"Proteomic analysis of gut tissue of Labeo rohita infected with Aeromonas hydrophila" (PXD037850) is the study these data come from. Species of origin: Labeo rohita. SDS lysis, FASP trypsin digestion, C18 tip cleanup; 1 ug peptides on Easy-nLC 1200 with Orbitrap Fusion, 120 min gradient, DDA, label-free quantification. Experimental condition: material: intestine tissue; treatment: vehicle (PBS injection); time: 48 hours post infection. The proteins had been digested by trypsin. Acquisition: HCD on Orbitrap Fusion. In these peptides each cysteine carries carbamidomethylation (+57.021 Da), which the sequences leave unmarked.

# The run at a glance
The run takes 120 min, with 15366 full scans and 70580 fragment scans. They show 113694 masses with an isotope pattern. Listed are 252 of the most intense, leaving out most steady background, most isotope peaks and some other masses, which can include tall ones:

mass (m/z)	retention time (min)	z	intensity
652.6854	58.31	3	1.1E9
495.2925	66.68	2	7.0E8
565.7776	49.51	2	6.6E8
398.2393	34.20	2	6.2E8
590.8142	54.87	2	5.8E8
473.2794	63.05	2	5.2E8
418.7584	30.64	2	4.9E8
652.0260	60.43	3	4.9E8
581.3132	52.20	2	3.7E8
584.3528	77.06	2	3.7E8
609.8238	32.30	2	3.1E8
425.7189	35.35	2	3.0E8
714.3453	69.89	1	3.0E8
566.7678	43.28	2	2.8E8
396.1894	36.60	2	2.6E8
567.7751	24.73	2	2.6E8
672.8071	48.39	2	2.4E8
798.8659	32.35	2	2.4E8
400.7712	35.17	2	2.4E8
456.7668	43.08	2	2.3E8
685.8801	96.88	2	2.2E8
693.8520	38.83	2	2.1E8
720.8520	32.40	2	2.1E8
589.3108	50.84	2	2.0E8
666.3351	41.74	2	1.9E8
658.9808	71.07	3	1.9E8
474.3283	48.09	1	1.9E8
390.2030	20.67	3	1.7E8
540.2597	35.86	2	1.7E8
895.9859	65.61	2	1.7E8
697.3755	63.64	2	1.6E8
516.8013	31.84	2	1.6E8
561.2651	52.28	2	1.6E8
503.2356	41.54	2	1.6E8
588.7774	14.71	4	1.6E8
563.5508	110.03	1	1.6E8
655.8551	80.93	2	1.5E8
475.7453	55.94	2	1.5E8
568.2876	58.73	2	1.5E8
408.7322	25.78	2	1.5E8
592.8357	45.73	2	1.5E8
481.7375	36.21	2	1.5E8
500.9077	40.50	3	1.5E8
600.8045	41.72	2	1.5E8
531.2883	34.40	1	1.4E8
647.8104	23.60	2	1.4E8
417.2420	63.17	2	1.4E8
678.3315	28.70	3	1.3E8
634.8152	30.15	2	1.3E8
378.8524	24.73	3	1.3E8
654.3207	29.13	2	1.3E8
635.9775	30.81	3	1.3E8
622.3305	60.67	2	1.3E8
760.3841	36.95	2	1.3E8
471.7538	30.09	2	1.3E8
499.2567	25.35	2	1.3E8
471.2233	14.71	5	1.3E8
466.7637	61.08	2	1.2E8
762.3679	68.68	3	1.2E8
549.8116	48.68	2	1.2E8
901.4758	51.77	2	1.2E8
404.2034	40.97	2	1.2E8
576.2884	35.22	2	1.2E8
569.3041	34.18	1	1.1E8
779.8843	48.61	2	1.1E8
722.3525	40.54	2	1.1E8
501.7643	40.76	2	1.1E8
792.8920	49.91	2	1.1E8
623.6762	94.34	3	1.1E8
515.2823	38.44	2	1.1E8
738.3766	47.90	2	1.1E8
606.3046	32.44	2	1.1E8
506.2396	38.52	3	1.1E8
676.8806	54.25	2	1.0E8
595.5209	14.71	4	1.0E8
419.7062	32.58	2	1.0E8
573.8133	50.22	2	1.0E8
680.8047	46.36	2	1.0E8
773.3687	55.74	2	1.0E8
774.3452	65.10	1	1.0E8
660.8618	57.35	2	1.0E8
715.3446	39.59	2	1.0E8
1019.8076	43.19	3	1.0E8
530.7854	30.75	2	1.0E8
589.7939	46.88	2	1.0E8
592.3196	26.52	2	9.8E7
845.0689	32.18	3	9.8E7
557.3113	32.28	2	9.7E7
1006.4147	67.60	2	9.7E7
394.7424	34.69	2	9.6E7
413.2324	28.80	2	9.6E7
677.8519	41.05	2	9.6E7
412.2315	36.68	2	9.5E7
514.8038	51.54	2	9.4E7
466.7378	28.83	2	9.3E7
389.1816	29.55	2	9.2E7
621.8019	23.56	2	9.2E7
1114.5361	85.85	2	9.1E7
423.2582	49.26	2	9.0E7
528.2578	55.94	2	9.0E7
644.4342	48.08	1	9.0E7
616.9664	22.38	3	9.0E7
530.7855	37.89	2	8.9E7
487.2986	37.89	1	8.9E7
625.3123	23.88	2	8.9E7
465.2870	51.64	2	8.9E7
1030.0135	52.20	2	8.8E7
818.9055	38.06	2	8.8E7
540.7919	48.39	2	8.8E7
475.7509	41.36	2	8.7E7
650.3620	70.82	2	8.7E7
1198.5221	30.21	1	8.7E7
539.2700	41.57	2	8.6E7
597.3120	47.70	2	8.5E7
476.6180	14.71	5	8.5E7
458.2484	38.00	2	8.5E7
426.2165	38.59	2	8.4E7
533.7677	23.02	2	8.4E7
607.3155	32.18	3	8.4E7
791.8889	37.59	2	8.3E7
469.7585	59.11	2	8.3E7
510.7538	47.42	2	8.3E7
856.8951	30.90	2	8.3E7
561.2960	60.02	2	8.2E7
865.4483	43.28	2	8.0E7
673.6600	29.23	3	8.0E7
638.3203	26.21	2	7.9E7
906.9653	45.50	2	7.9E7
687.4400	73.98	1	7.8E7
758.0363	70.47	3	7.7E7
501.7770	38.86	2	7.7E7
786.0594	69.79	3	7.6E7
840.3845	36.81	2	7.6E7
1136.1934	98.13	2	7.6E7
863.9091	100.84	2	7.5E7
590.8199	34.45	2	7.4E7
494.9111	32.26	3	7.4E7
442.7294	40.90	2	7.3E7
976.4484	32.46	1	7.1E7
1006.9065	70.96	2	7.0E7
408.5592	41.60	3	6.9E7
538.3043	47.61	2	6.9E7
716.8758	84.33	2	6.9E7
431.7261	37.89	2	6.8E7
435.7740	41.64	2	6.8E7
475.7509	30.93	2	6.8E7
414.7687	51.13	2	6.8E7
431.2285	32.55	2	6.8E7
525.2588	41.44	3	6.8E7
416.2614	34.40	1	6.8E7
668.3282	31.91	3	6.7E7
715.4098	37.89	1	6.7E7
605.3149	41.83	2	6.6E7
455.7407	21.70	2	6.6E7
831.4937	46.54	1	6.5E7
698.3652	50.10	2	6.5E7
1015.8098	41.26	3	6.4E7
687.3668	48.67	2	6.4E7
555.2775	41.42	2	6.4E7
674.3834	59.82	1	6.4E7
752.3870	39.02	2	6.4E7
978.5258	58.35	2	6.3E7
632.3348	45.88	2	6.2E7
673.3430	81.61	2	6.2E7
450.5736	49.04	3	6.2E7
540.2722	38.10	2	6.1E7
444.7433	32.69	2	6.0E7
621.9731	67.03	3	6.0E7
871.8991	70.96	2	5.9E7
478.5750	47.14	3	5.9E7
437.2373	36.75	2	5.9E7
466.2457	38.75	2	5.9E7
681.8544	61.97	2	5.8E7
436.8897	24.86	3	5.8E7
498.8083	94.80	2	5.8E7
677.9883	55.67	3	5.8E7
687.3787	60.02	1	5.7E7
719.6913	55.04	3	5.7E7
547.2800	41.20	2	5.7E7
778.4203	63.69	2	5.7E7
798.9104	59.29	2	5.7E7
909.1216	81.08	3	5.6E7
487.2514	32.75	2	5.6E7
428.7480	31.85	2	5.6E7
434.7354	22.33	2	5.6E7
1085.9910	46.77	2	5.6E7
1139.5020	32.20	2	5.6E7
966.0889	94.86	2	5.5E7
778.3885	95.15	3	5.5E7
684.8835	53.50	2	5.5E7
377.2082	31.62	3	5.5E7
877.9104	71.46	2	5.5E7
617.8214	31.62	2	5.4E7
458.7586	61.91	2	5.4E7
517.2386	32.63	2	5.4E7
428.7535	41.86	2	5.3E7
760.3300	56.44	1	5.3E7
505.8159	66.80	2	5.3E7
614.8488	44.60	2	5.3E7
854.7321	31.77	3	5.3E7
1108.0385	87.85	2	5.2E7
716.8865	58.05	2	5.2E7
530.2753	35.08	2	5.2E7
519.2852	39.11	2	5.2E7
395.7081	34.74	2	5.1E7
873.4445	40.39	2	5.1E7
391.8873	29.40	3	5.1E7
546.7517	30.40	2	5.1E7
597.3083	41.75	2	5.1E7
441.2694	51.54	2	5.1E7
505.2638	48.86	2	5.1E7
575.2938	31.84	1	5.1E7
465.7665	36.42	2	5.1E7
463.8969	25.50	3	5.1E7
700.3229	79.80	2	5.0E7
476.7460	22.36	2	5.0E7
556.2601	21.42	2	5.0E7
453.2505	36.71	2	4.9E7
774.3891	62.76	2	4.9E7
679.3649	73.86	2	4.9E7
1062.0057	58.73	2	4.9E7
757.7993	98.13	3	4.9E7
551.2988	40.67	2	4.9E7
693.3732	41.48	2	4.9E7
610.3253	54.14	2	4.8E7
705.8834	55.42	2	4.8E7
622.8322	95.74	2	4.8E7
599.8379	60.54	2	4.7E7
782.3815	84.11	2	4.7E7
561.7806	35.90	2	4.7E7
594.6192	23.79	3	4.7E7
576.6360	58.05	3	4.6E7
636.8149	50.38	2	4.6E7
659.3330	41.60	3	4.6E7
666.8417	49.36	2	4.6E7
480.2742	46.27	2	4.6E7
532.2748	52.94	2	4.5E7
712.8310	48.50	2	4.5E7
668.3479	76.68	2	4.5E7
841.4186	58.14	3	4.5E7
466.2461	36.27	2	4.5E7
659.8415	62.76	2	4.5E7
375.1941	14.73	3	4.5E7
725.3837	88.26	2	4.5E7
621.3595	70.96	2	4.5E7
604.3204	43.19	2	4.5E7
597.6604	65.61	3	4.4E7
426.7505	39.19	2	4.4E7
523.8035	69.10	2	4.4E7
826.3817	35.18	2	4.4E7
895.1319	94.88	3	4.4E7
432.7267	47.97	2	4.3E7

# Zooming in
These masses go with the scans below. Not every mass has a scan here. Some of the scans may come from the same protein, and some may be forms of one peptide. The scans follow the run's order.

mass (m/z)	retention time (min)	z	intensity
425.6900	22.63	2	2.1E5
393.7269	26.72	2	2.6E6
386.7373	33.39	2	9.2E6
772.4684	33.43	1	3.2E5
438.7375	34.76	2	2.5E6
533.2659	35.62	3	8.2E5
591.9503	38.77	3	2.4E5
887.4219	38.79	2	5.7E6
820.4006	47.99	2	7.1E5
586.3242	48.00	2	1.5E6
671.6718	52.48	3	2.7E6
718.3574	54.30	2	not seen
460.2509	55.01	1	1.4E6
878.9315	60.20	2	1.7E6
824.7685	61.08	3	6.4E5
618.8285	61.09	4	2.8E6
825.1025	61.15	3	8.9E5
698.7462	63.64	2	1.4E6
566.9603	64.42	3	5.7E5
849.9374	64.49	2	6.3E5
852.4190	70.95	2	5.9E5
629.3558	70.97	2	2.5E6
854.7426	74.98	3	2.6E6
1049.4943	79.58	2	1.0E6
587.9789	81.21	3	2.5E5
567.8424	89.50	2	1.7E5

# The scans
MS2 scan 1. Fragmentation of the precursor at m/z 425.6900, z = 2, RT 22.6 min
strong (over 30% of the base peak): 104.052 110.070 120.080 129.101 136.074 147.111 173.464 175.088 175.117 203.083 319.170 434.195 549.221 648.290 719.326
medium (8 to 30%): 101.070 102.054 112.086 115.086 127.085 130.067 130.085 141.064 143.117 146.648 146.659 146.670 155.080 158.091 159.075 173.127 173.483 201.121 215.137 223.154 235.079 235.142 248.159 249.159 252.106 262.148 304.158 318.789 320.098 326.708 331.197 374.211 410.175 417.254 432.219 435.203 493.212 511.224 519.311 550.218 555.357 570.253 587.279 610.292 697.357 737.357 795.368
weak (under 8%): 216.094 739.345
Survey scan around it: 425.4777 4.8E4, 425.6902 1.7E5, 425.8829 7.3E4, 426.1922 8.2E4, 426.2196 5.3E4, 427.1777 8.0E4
Ions assigned:
175.117 y1
319.170 y3
434.195 y4
549.221 y5
648.290 y6
719.326 y7
203.083 b2
158.091 y1-NH3
175.088 a2
104.052 imm(M)
112.086 imm(R-NH3)
Hits: {"MAVDDSGR": "99%"}

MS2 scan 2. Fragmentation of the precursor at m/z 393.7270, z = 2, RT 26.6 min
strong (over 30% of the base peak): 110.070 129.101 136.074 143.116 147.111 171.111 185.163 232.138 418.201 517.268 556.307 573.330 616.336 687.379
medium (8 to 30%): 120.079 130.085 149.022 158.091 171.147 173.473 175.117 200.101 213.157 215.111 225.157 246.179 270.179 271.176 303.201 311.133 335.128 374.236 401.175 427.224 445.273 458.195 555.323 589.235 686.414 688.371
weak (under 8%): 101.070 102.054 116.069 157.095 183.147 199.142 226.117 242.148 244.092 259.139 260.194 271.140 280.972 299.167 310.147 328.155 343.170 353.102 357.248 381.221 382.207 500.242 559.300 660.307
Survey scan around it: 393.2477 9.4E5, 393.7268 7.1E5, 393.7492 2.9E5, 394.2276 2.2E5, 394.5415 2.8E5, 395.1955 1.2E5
Ions assigned:
175.117 y1
232.138 y2
418.201 y4
517.268 y5
259.139 y5++
616.336 y6
687.379 y7
171.111 b2
270.179 b3
158.091 y1-NH3
215.111 y2-NH3
343.170 y3-H2O
401.175 y4-NH3
500.242 y5-NH3
143.116 a2
129.101 VG-CO internal
157.095 VG internal
171.147 VV-CO internal
199.142 VV internal
244.092 GEG internal
102.054 imm(E)
Hits: {"VAVVGEGR": "99%"}
Apparently also in the isolation window: VLQAAGVK (2+), giving y1 147.111, b2 213.157, y2 246.179, y3 303.201, y4 374.236, y5 445.273, y6 573.330, y7 686.414

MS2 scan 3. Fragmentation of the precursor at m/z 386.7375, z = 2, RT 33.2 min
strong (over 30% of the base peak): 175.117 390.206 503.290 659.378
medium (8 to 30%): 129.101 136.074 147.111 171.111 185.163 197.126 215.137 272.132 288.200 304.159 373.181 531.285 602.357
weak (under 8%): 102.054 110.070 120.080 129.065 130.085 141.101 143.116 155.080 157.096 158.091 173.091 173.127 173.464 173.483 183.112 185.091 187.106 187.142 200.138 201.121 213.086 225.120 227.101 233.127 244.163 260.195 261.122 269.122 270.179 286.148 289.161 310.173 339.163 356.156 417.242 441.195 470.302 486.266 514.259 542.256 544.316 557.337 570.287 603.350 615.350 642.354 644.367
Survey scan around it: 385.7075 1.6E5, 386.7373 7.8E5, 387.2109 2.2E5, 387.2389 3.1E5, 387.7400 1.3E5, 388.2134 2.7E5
Ions assigned:
175.117 y1
289.161 y2
390.206 y3
503.290 y4
602.357 y5
659.378 y6
171.111 b2
270.179 b3
158.091 y1-NH3
272.132 y2-NH3
373.181 y3-NH3
486.266 y4-NH3
642.354 y6-NH3
143.116 a2
129.101 GV-CO internal
157.096 GV internal
187.142 IT-CO internal
197.126 IT-H2O internal
215.137 IT internal
Hits: {"IGVITNR": "90%"}

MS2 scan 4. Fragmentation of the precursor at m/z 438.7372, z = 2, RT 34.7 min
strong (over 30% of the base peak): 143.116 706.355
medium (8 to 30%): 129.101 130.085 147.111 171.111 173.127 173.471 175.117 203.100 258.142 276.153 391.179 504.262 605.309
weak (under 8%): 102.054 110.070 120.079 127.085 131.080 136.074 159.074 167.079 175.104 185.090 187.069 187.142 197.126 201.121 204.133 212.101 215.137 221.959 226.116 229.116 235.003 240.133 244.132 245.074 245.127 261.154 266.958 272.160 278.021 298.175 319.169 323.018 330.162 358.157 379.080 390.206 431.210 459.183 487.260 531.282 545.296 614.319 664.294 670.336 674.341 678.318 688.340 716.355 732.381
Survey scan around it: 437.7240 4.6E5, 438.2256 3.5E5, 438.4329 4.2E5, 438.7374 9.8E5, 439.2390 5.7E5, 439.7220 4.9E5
Ions assigned:
147.111 y1
276.153 y2
391.179 y3
504.262 y4
605.309 y5
706.355 y6
171.111 b2
272.160 b3
129.101 y1-H2O
130.085 y1-NH3
258.142 y2-H2O
688.340 y6-H2O
143.116 a2
185.090 TT-H2O internal
187.142 IT-CO internal
197.126 IT-H2O internal
201.121 LD-CO internal
203.100 TT internal
215.137 IT internal
229.116 LD internal
245.074 DE internal
330.162 TLD internal
358.157 LDE internal
431.210 TTLD internal
102.054 imm(E)
Hits: {"GITTLDEK": "99%"}

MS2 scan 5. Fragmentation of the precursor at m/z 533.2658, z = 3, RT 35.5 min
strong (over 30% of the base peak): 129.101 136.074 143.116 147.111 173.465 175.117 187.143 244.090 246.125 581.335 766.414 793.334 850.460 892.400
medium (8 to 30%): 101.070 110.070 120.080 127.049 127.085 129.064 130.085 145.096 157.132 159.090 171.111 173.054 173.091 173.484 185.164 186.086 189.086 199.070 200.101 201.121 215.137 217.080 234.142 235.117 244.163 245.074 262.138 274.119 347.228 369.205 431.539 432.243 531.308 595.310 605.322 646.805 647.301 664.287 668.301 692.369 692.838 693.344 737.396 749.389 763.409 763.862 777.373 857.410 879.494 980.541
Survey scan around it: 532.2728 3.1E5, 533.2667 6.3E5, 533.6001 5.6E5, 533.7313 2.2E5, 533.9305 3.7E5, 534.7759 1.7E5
Ions assigned:
147.111 y1
234.142 y2
347.228 y3
581.335 y5
766.414 y7
879.494 y8
980.541 y9
763.862 y15++
129.064 b2
244.090 b3
129.101 y1-H2O
130.085 y1-NH3
692.369 y6-NH3
749.389 y7-NH3
101.070 a2
110.070 imm(H)
Hits: {"AGDESGTTLGQPHLSK": "99%"}

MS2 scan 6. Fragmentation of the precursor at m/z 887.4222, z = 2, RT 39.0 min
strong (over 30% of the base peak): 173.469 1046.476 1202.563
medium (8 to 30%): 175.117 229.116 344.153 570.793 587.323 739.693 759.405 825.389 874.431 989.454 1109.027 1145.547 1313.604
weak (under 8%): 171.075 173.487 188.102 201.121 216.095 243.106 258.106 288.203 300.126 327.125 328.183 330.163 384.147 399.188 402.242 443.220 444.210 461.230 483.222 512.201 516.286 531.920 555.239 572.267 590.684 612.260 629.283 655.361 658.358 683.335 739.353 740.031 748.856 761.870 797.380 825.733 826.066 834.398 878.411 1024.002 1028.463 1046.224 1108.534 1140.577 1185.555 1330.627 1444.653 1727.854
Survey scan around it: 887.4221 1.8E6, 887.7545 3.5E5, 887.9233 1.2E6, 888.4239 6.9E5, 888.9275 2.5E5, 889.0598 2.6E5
Ions assigned:
175.117 y1
288.203 y2
402.242 y3
516.286 y4
587.323 y5
658.358 y6
759.405 y7
874.431 y8
989.454 y9
1046.476 y10
1145.547 y11
1202.563 y12
1330.627 y13
1444.653 y14
229.116 b2
330.163 b3
444.210 b4
572.267 b5
629.283 b6
1028.463 y10-H2O
1185.555 y12-NH3
1313.604 y13-NH3
555.239 b5-NH3
612.260 b6-NH3
201.121 a2
878.411 precursor-H2O++
188.102 TN-CO internal
216.095 TN internal
243.106 NQ internal
300.126 NQG internal
344.153 TNQ internal
Hits: {"VETNQGVGDDTAANNIR": "99%"}

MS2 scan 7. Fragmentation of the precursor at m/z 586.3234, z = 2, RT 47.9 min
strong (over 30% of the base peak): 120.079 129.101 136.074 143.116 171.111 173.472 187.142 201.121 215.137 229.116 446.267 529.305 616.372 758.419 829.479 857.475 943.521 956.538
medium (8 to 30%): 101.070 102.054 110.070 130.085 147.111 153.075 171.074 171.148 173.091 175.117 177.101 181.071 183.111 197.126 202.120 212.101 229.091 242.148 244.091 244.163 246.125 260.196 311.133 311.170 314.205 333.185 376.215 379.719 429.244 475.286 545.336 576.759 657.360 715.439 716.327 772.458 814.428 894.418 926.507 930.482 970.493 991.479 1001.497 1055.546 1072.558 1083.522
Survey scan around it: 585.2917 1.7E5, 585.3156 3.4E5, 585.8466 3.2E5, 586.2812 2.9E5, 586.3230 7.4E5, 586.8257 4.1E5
Ions assigned:
175.117 y1
333.185 y3
446.267 y4
545.336 y5
616.372 y6
715.439 y7
772.458 y8
829.479 y9
943.521 y10
1072.558 y11
229.116 b2
429.244 y4-NH3
1055.546 y11-NH3
201.121 a2
229.091 NGG internal
314.205 VLT internal
102.054 imm(E)
Hits: {"VENGGVAVLTGR": "99%"}

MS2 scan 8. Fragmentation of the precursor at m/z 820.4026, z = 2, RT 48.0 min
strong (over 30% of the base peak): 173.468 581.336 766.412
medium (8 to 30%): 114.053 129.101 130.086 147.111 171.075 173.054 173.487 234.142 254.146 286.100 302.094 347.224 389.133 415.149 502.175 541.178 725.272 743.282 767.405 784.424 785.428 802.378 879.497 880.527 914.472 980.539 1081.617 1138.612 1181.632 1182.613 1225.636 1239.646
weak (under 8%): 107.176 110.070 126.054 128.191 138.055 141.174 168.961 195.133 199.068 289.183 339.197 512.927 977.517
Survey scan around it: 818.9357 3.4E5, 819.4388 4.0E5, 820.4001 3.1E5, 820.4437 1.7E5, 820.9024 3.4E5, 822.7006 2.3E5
Against scan 5, this peptide measures about 42.02 Da heavier. Shared peaks include that scan's y1, y2, y3, y5, y7, y8 and y9. Shifted by that mass: that scan's b2 to 171.075, b3 to 286.100.
Ions assigned:
147.111 y1
234.142 y2
347.224 y3
581.336 y5
766.412 y7
879.497 y8
980.539 y9
1138.612 y11
1225.636 y12
114.053 b1
171.075 b2
286.100 b3
415.149 b4
502.175 b5
129.101 y1-H2O
130.086 y1-NH3
541.178 b6-H2O
743.282 b8-H2O
173.054 GD internal
302.094 GDE internal
110.070 imm(H)
Hits: {"[Acetyl]-AGDESGTTLGQPHLSK": "99%"}

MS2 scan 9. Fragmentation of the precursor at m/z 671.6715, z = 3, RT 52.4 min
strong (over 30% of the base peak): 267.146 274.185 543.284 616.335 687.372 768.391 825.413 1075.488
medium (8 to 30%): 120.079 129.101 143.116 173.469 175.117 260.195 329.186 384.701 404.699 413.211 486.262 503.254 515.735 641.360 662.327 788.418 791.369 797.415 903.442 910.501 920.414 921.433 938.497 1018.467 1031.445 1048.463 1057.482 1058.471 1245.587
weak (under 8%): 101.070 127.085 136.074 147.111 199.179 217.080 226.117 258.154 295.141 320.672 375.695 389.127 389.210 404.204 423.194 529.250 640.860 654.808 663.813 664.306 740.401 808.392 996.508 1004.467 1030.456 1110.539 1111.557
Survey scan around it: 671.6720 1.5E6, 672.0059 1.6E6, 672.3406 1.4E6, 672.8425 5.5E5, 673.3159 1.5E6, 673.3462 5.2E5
Ions assigned:
175.117 y1
274.185 y2
389.210 y3
503.254 y4
616.335 y5
687.372 y6
788.418 y7
903.442 y8
1018.467 y9
1075.488 y10
1245.587 y12
258.154 b2
486.262 b4
543.284 b5
320.672 b6++
768.391 b7
384.701 b7++
825.413 b8
413.211 b8++
938.497 b9
1110.539 b11
663.813 b13++
1057.482 y10-H2O
1058.471 y10-NH3
529.250 y10-H2O++
375.695 b7-H2O++
808.392 b8-NH3
404.204 b8-H2O++
404.699 b8-NH3++
654.808 b13-H2O++
740.401 a7
797.415 a8
910.501 a9
217.080 DT internal
226.117 PQ internal
389.127 GDDT internal
101.070 imm(Q)
Hits: {"TRVEGPQGIGDDTALNDVR": "99%"}

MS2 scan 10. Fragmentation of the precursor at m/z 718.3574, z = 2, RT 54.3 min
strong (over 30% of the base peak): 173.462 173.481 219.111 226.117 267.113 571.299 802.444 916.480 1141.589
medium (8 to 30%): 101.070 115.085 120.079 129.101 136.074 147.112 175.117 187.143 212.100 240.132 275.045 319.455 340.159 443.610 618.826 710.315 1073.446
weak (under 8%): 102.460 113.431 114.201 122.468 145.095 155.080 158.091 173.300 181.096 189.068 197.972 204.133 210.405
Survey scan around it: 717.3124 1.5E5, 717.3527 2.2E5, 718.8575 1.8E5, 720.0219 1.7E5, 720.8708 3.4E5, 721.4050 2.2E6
Ions assigned: no ion series assigned
Hits: not identified

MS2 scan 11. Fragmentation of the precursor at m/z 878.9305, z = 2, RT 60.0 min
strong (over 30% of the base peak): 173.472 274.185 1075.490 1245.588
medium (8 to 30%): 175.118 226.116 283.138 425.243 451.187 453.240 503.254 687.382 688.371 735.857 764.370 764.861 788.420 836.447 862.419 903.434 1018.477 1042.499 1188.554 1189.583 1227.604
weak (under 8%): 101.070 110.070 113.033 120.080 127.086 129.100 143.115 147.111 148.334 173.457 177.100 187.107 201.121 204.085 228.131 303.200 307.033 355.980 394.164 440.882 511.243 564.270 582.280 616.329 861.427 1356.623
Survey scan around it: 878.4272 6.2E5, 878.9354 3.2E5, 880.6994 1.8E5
Ions assigned:
175.118 y1
274.185 y2
503.254 y4
616.329 y5
687.382 y6
788.420 y7
903.434 y8
1018.477 y9
1075.490 y10
1245.588 y12
735.857 y14++
764.370 y15++
511.243 b5
1227.604 y12-H2O
1356.623 y13-NH3
201.121 a2
226.116 PQ internal
228.131 LN internal
283.138 GPQ internal
453.240 PQGIG internal
101.070 imm(Q)
Hits: {"VEGPQGIGDDTALNDVR picked at isotope +1": "99%"}

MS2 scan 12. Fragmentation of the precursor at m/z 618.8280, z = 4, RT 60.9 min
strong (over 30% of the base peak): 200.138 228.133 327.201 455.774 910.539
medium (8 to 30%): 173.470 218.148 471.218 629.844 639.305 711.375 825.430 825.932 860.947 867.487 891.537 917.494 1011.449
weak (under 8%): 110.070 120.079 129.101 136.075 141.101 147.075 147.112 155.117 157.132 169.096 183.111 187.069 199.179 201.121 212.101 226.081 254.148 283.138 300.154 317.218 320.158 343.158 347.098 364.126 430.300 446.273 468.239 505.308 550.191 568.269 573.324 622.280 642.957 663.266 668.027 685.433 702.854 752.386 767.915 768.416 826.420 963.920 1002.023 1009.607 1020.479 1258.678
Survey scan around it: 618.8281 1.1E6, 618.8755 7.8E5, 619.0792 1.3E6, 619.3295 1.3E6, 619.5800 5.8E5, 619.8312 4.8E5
Ions assigned:
147.112 y1
218.148 y2
317.218 y3
430.300 y4
891.537 y8
446.273 y8++
1258.678 y11
629.844 y11++
711.375 y12++
767.915 y13++
825.430 y14++
860.947 y15++
917.494 y16++
668.027 y18+++
228.133 b2
471.218 b4
568.269 b5
639.305 b6
752.386 b7
129.101 y1-H2O
201.121 y2-NH3
622.280 b6-NH3
200.138 a2
141.101 PA-CO internal
169.096 PA internal
187.069 AD internal
212.101 NP internal
283.138 NPA internal
300.154 IAD internal
468.239 PAIAD internal
110.070 imm(H)
136.075 imm(Y)
768.416 y13++ isotope
825.932 y14++ isotope
Hits: {"NIENPAIADIYTEHPHQVIVAK": "99%"}
Apparently also in the isolation window: NLVPQQALVVR (2+), giving b3 327.201, y6 685.433, y8 910.539, y9 1009.607

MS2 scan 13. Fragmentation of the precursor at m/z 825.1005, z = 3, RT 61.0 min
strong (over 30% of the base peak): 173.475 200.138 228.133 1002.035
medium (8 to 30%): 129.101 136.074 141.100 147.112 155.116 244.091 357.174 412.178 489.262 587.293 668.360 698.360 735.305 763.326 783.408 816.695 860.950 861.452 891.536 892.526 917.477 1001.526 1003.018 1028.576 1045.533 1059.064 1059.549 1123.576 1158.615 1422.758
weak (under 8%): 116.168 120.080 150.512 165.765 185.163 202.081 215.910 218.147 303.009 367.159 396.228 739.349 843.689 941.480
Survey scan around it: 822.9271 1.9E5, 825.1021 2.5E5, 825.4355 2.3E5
Compared with scan 12, this peptide measures about 1.00 Da heavier. The peaks in common include that scan's b2, y1 and y2. Moved by the same mass, divided by the ion's charge: scan 12's y8 to 892.526, y15++ to 861.452.
Ions assigned:
147.112 y1
218.147 y2
892.526 y8
1158.615 y10
1422.758 y12
861.452 y15++
1002.035 y18++
1059.064 y19++
1123.576 y20++
228.133 b2
357.174 b3
129.101 y1-H2O
200.138 a2
244.091 EN internal
136.074 imm(Y)
Hits: {"NIENPAIADIYTEHPHQ[Deamidated]VIVAK": "80%"}

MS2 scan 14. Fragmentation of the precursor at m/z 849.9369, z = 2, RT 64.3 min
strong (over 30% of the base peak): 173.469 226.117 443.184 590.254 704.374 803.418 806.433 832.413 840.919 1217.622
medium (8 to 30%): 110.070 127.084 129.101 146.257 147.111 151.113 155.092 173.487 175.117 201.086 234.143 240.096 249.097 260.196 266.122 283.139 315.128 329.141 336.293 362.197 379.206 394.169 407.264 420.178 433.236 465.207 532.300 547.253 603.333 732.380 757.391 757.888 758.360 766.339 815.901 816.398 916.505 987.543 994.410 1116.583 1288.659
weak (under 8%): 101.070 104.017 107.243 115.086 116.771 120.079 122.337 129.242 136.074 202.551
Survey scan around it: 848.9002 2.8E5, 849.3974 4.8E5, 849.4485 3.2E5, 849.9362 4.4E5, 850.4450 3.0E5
Ions assigned:
147.111 y1
234.143 y2
362.197 y3
433.236 y4
532.300 y5
603.333 y6
732.380 y7
803.418 y8
916.505 y9
987.543 y10
1116.583 y11
1217.622 y12
1288.659 y13
757.391 y15++
283.139 b3
129.101 y1-H2O
394.169 b4-NH3
465.207 b5-NH3
766.339 b8-NH3
101.070 a1
840.919 precursor-H2O++
757.888 y15++ isotope
Hits: {"QGPQATEAIAEAVAQSK": "99%"}

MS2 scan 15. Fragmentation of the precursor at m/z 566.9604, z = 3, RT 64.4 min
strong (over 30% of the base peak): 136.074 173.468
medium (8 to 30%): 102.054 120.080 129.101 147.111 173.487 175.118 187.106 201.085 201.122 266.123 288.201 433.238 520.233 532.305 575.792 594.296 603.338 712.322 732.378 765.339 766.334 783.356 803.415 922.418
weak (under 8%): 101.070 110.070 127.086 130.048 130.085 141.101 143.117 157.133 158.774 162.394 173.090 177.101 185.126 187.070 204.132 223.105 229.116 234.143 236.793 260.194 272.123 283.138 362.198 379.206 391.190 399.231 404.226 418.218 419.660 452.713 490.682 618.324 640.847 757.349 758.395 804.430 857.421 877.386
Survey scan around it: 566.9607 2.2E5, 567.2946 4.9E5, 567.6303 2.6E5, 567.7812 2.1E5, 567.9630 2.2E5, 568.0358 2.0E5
The same neutral mass as scan 14, in a different charge state and at about the same time. Shared peaks include scan 14's y1, y2, y3, y4, y5, y6, y7 and y8.
Ions assigned:
147.111 y1
234.143 y2
362.198 y3
433.238 y4
532.305 y5
603.338 y6
732.378 y7
803.415 y8
283.138 b3
712.322 b7
783.356 b8
129.101 y1-H2O
130.085 y1-NH3
173.090 y3-NH3++
765.339 b8-H2O
766.334 b8-NH3
101.070 a1
272.123 AEA internal
102.054 imm(E)
Hits: {"QGPQATEAIAEAVAQSK": "99%"}
Apparently also in the isolation window: IRELEGHISDLQEDLESER (4+), giving y1 175.118, y3 391.190, b3 399.231, y4 520.233, y7 877.386

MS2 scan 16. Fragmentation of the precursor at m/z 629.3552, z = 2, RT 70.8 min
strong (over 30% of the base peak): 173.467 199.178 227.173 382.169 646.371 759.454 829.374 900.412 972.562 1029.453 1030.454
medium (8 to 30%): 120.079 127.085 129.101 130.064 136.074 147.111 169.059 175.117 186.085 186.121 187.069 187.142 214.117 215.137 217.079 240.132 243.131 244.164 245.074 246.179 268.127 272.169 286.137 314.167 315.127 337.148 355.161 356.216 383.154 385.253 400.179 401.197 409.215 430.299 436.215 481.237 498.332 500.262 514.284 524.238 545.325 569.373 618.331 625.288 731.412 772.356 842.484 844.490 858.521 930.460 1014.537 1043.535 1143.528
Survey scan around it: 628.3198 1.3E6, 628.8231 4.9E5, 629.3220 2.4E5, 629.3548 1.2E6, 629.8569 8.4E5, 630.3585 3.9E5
Ions assigned:
147.111 y1
246.179 y2
430.299 y4
545.325 y5
646.371 y6
759.454 y7
858.521 y8
972.562 y9
187.069 b2
286.137 b3
400.179 b4
129.101 y1-H2O
169.059 b2-H2O
268.127 b3-H2O
382.169 b4-H2O
383.154 b4-NH3
481.237 b5-H2O
401.197 ITDA internal
Hits: {"EGVNVITDALVK": "99%"}
Apparently also in the isolation window: LLEAGFTDSFR (2+), giving y1 175.117, b2 227.173, b3 356.216, y3 409.215, y4 524.238, y5 625.288, y6 772.356, y7 829.374, y8 900.412, y9 1029.453

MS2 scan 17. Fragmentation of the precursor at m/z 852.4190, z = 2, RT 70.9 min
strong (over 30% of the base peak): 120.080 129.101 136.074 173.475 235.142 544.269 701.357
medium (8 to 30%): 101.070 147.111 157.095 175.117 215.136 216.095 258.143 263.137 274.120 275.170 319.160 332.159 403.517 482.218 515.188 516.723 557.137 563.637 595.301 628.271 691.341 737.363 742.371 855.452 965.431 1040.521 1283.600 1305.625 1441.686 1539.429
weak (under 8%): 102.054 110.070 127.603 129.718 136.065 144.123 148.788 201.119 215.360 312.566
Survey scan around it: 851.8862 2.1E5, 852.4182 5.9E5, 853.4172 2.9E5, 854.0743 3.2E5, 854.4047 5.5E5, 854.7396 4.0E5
Ions assigned:
147.111 y1
319.160 y3
482.218 y4
595.301 y5
742.371 y6
855.452 y7
1040.521 y9
1283.600 y12
1441.686 y14
263.137 b2
129.101 y1-H2O
332.159 b3-H2O
235.142 a2
216.095 SAG internal
258.143 VSA internal
101.070 imm(Q)
120.080 imm(F)
136.074 imm(Y)
Hits: {"YVSAGADGQIFLYDGK": "99%"}

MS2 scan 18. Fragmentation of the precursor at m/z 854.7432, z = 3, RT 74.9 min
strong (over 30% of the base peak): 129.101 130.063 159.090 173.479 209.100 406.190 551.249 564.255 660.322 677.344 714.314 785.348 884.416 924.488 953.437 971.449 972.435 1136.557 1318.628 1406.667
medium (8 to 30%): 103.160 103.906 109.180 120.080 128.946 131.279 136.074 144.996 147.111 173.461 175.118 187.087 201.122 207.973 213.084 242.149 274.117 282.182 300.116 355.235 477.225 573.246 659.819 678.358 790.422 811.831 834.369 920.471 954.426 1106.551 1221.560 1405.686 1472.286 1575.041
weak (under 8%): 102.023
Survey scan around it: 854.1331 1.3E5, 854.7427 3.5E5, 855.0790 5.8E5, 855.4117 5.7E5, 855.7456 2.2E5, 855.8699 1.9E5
Ions assigned:
147.111 y1
406.190 y4
477.225 y5
564.255 y6
677.344 y7
790.422 y8
1106.551 y11
1318.628 y13
659.819 y13++
209.100 b2
551.249 b6
714.314 b7
785.348 b8
884.416 b9
971.449 b10
129.101 y1-H2O
274.117 y6-NH3++
660.322 y7-NH3
953.437 b10-H2O
201.122 IS internal
213.084 PD internal
242.149 QL internal
300.116 SPD internal
136.074 imm(Y)
159.090 imm(W)
Hits: {"AHDGGIYAVSWSPDSTQLISASGDK": "99%"}

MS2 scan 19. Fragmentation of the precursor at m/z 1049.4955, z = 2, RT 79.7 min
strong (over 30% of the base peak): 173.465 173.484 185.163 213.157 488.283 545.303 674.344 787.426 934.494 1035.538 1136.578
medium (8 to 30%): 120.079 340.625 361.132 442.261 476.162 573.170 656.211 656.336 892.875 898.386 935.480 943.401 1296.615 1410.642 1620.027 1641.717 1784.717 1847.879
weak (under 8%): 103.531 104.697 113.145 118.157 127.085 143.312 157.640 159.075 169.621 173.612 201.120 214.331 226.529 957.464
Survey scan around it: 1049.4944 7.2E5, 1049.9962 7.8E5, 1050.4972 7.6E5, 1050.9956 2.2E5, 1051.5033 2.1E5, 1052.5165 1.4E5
Ions assigned:
488.283 y4
545.303 y5
674.344 y6
787.426 y7
934.494 y8
1035.538 y9
1136.578 y10
1296.615 y11
1410.642 y12
892.875 y16++
943.401 y17++
213.157 b2
656.336 y6-H2O
185.163 a2
159.075 TG internal
201.120 VT internal
361.132 TGSD internal
120.079 imm(F)
Hits: {"LVTGSDDNCTTFLEGPPFK": "99%"}

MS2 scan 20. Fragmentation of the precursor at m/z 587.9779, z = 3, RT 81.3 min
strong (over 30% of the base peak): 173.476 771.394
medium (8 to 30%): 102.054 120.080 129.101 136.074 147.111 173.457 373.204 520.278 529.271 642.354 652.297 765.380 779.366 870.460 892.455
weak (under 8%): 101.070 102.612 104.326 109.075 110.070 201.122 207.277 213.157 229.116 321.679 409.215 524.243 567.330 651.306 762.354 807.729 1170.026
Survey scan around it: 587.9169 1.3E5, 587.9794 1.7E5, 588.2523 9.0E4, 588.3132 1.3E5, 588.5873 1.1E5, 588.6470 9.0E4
Ions assigned:
147.111 y1
373.204 y3
520.278 y4
651.306 y5
779.366 y6
892.455 y7
529.271 b5
642.354 b6
321.679 b6++
771.394 b7
870.460 b8
129.101 y1-H2O
762.354 y6-NH3
201.122 DL-CO internal
213.157 VI internal
229.116 DL internal
101.070 imm(Q)
102.054 imm(E)
120.080 imm(F)
Hits: {"RSDLGLEVIQMFPEK": "99%"}

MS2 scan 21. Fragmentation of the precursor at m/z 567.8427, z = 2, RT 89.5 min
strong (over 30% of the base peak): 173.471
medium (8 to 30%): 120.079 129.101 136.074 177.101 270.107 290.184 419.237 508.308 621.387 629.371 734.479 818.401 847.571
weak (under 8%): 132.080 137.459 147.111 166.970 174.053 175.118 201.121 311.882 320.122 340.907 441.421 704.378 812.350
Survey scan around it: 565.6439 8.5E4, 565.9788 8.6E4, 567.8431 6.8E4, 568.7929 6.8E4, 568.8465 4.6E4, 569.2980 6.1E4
Ions assigned:
147.111 y1
508.308 y4
621.387 y5
734.479 y6
847.571 y7
129.101 y1-H2O
270.107 b3-H2O
120.079 imm(F)
Hits: {"ASELLLTFLK": "99%"}

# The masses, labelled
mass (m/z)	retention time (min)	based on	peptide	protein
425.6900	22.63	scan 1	MAVDDSGR	WD repeat-containing 1 (A0A498MMT5)
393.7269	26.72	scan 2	VAVVGEGR	WD repeat-containing 1 (A0A498MMT5)
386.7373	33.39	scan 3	IGVITNR	-
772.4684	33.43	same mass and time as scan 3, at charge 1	IGVITNR	-
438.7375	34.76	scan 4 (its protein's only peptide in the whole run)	GITTLDEK	Lectin-like protein (A0A498LJ52) (rests on one peptide)
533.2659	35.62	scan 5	AGDESGTTLGQPHLSK	protein-synthesizing GTPase (A0ABQ8LGG9)
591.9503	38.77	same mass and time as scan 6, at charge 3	VETNQGVGDDTAANNIR	Vitelline membrane outer layer 1-like protein (A0A498MYL9)
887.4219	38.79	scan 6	VETNQGVGDDTAANNIR	Vitelline membrane outer layer 1-like protein (A0A498MYL9)
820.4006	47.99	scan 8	[Acetyl]-AGDESGTTLGQPHLSK	protein-synthesizing GTPase (A0ABQ8LGG9)
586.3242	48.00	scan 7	VENGGVAVLTGR	Apoptosis-inducing factor 1, mitochondrial (A0A498NF81)
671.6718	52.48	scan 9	TRVEGPQGIGDDTALNDVR	Vitelline membrane outer layer 1-like protein (A0A498MYL9)
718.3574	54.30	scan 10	not assigned	-
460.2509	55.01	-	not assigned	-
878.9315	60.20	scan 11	VEGPQGIGDDTALNDVR picked at isotope +1	Vitelline membrane outer layer 1-like protein (A0A498MYL9)
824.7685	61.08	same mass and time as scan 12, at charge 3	NIENPAIADIYTEHPHQVIVAK	WD repeat-containing 1 (A0A498MMT5)
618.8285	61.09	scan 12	NIENPAIADIYTEHPHQVIVAK	WD repeat-containing 1 (A0A498MMT5)
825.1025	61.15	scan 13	NIENPAIADIYTEHPHQ[Deamidated]VIVAK (uncertain)	WD repeat-containing 1 (A0A498MMT5), if the peptide is right
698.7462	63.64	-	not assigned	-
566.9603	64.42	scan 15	QGPQATEAIAEAVAQSK	Apoptosis-inducing factor 1, mitochondrial (A0A498NF81)
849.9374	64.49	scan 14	QGPQATEAIAEAVAQSK	Apoptosis-inducing factor 1, mitochondrial (A0A498NF81)
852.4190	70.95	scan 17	YVSAGADGQIFLYDGK	WD repeat-containing 1 (A0A498MMT5)
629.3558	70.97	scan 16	EGVNVITDALVK	Apoptosis-inducing factor 1, mitochondrial (A0A498NF81)
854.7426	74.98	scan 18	AHDGGIYAVSWSPDSTQLISASGDK	WD repeat-containing 1 (A0A498MMT5)
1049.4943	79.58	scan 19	LVTGSDDNCTTFLEGPPFK	WD repeat-containing 1 (A0A498MMT5)
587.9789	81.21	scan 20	RSDLGLEVIQMFPEK	Apoptosis-inducing factor 1, mitochondrial (A0A498NF81)
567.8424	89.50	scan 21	ASELLLTFLK	Apoptosis-inducing factor 1, mitochondrial (A0A498NF81)

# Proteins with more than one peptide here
- Scans 1, 2, 12, 17, 18 and 19: 6 peptides of WD repeat-containing 1 (ROHU_006831, A0A498MMT5). These scans cover residues 44-65, 117-124, 162-180, 204-219, 232-256 and 368-375 of its 396 residues. Scan 13 may belong here too.
- Scans 6, 9 and 11: 3 peptides of Vitelline membrane outer layer 1-like protein (ROHU_022121, A0A498MYL9). These scans cover residues 313-329 and 365-383 of its 581 residues.
- Scans 7, 14, 15, 16, 20 and 21: 5 peptides of Apoptosis-inducing factor 1, mitochondrial (ROHU_018357, A0A498NF81). These scans cover residues 22-31, 304-320, 504-515, 606-620 and 642-653 of its 894 residues.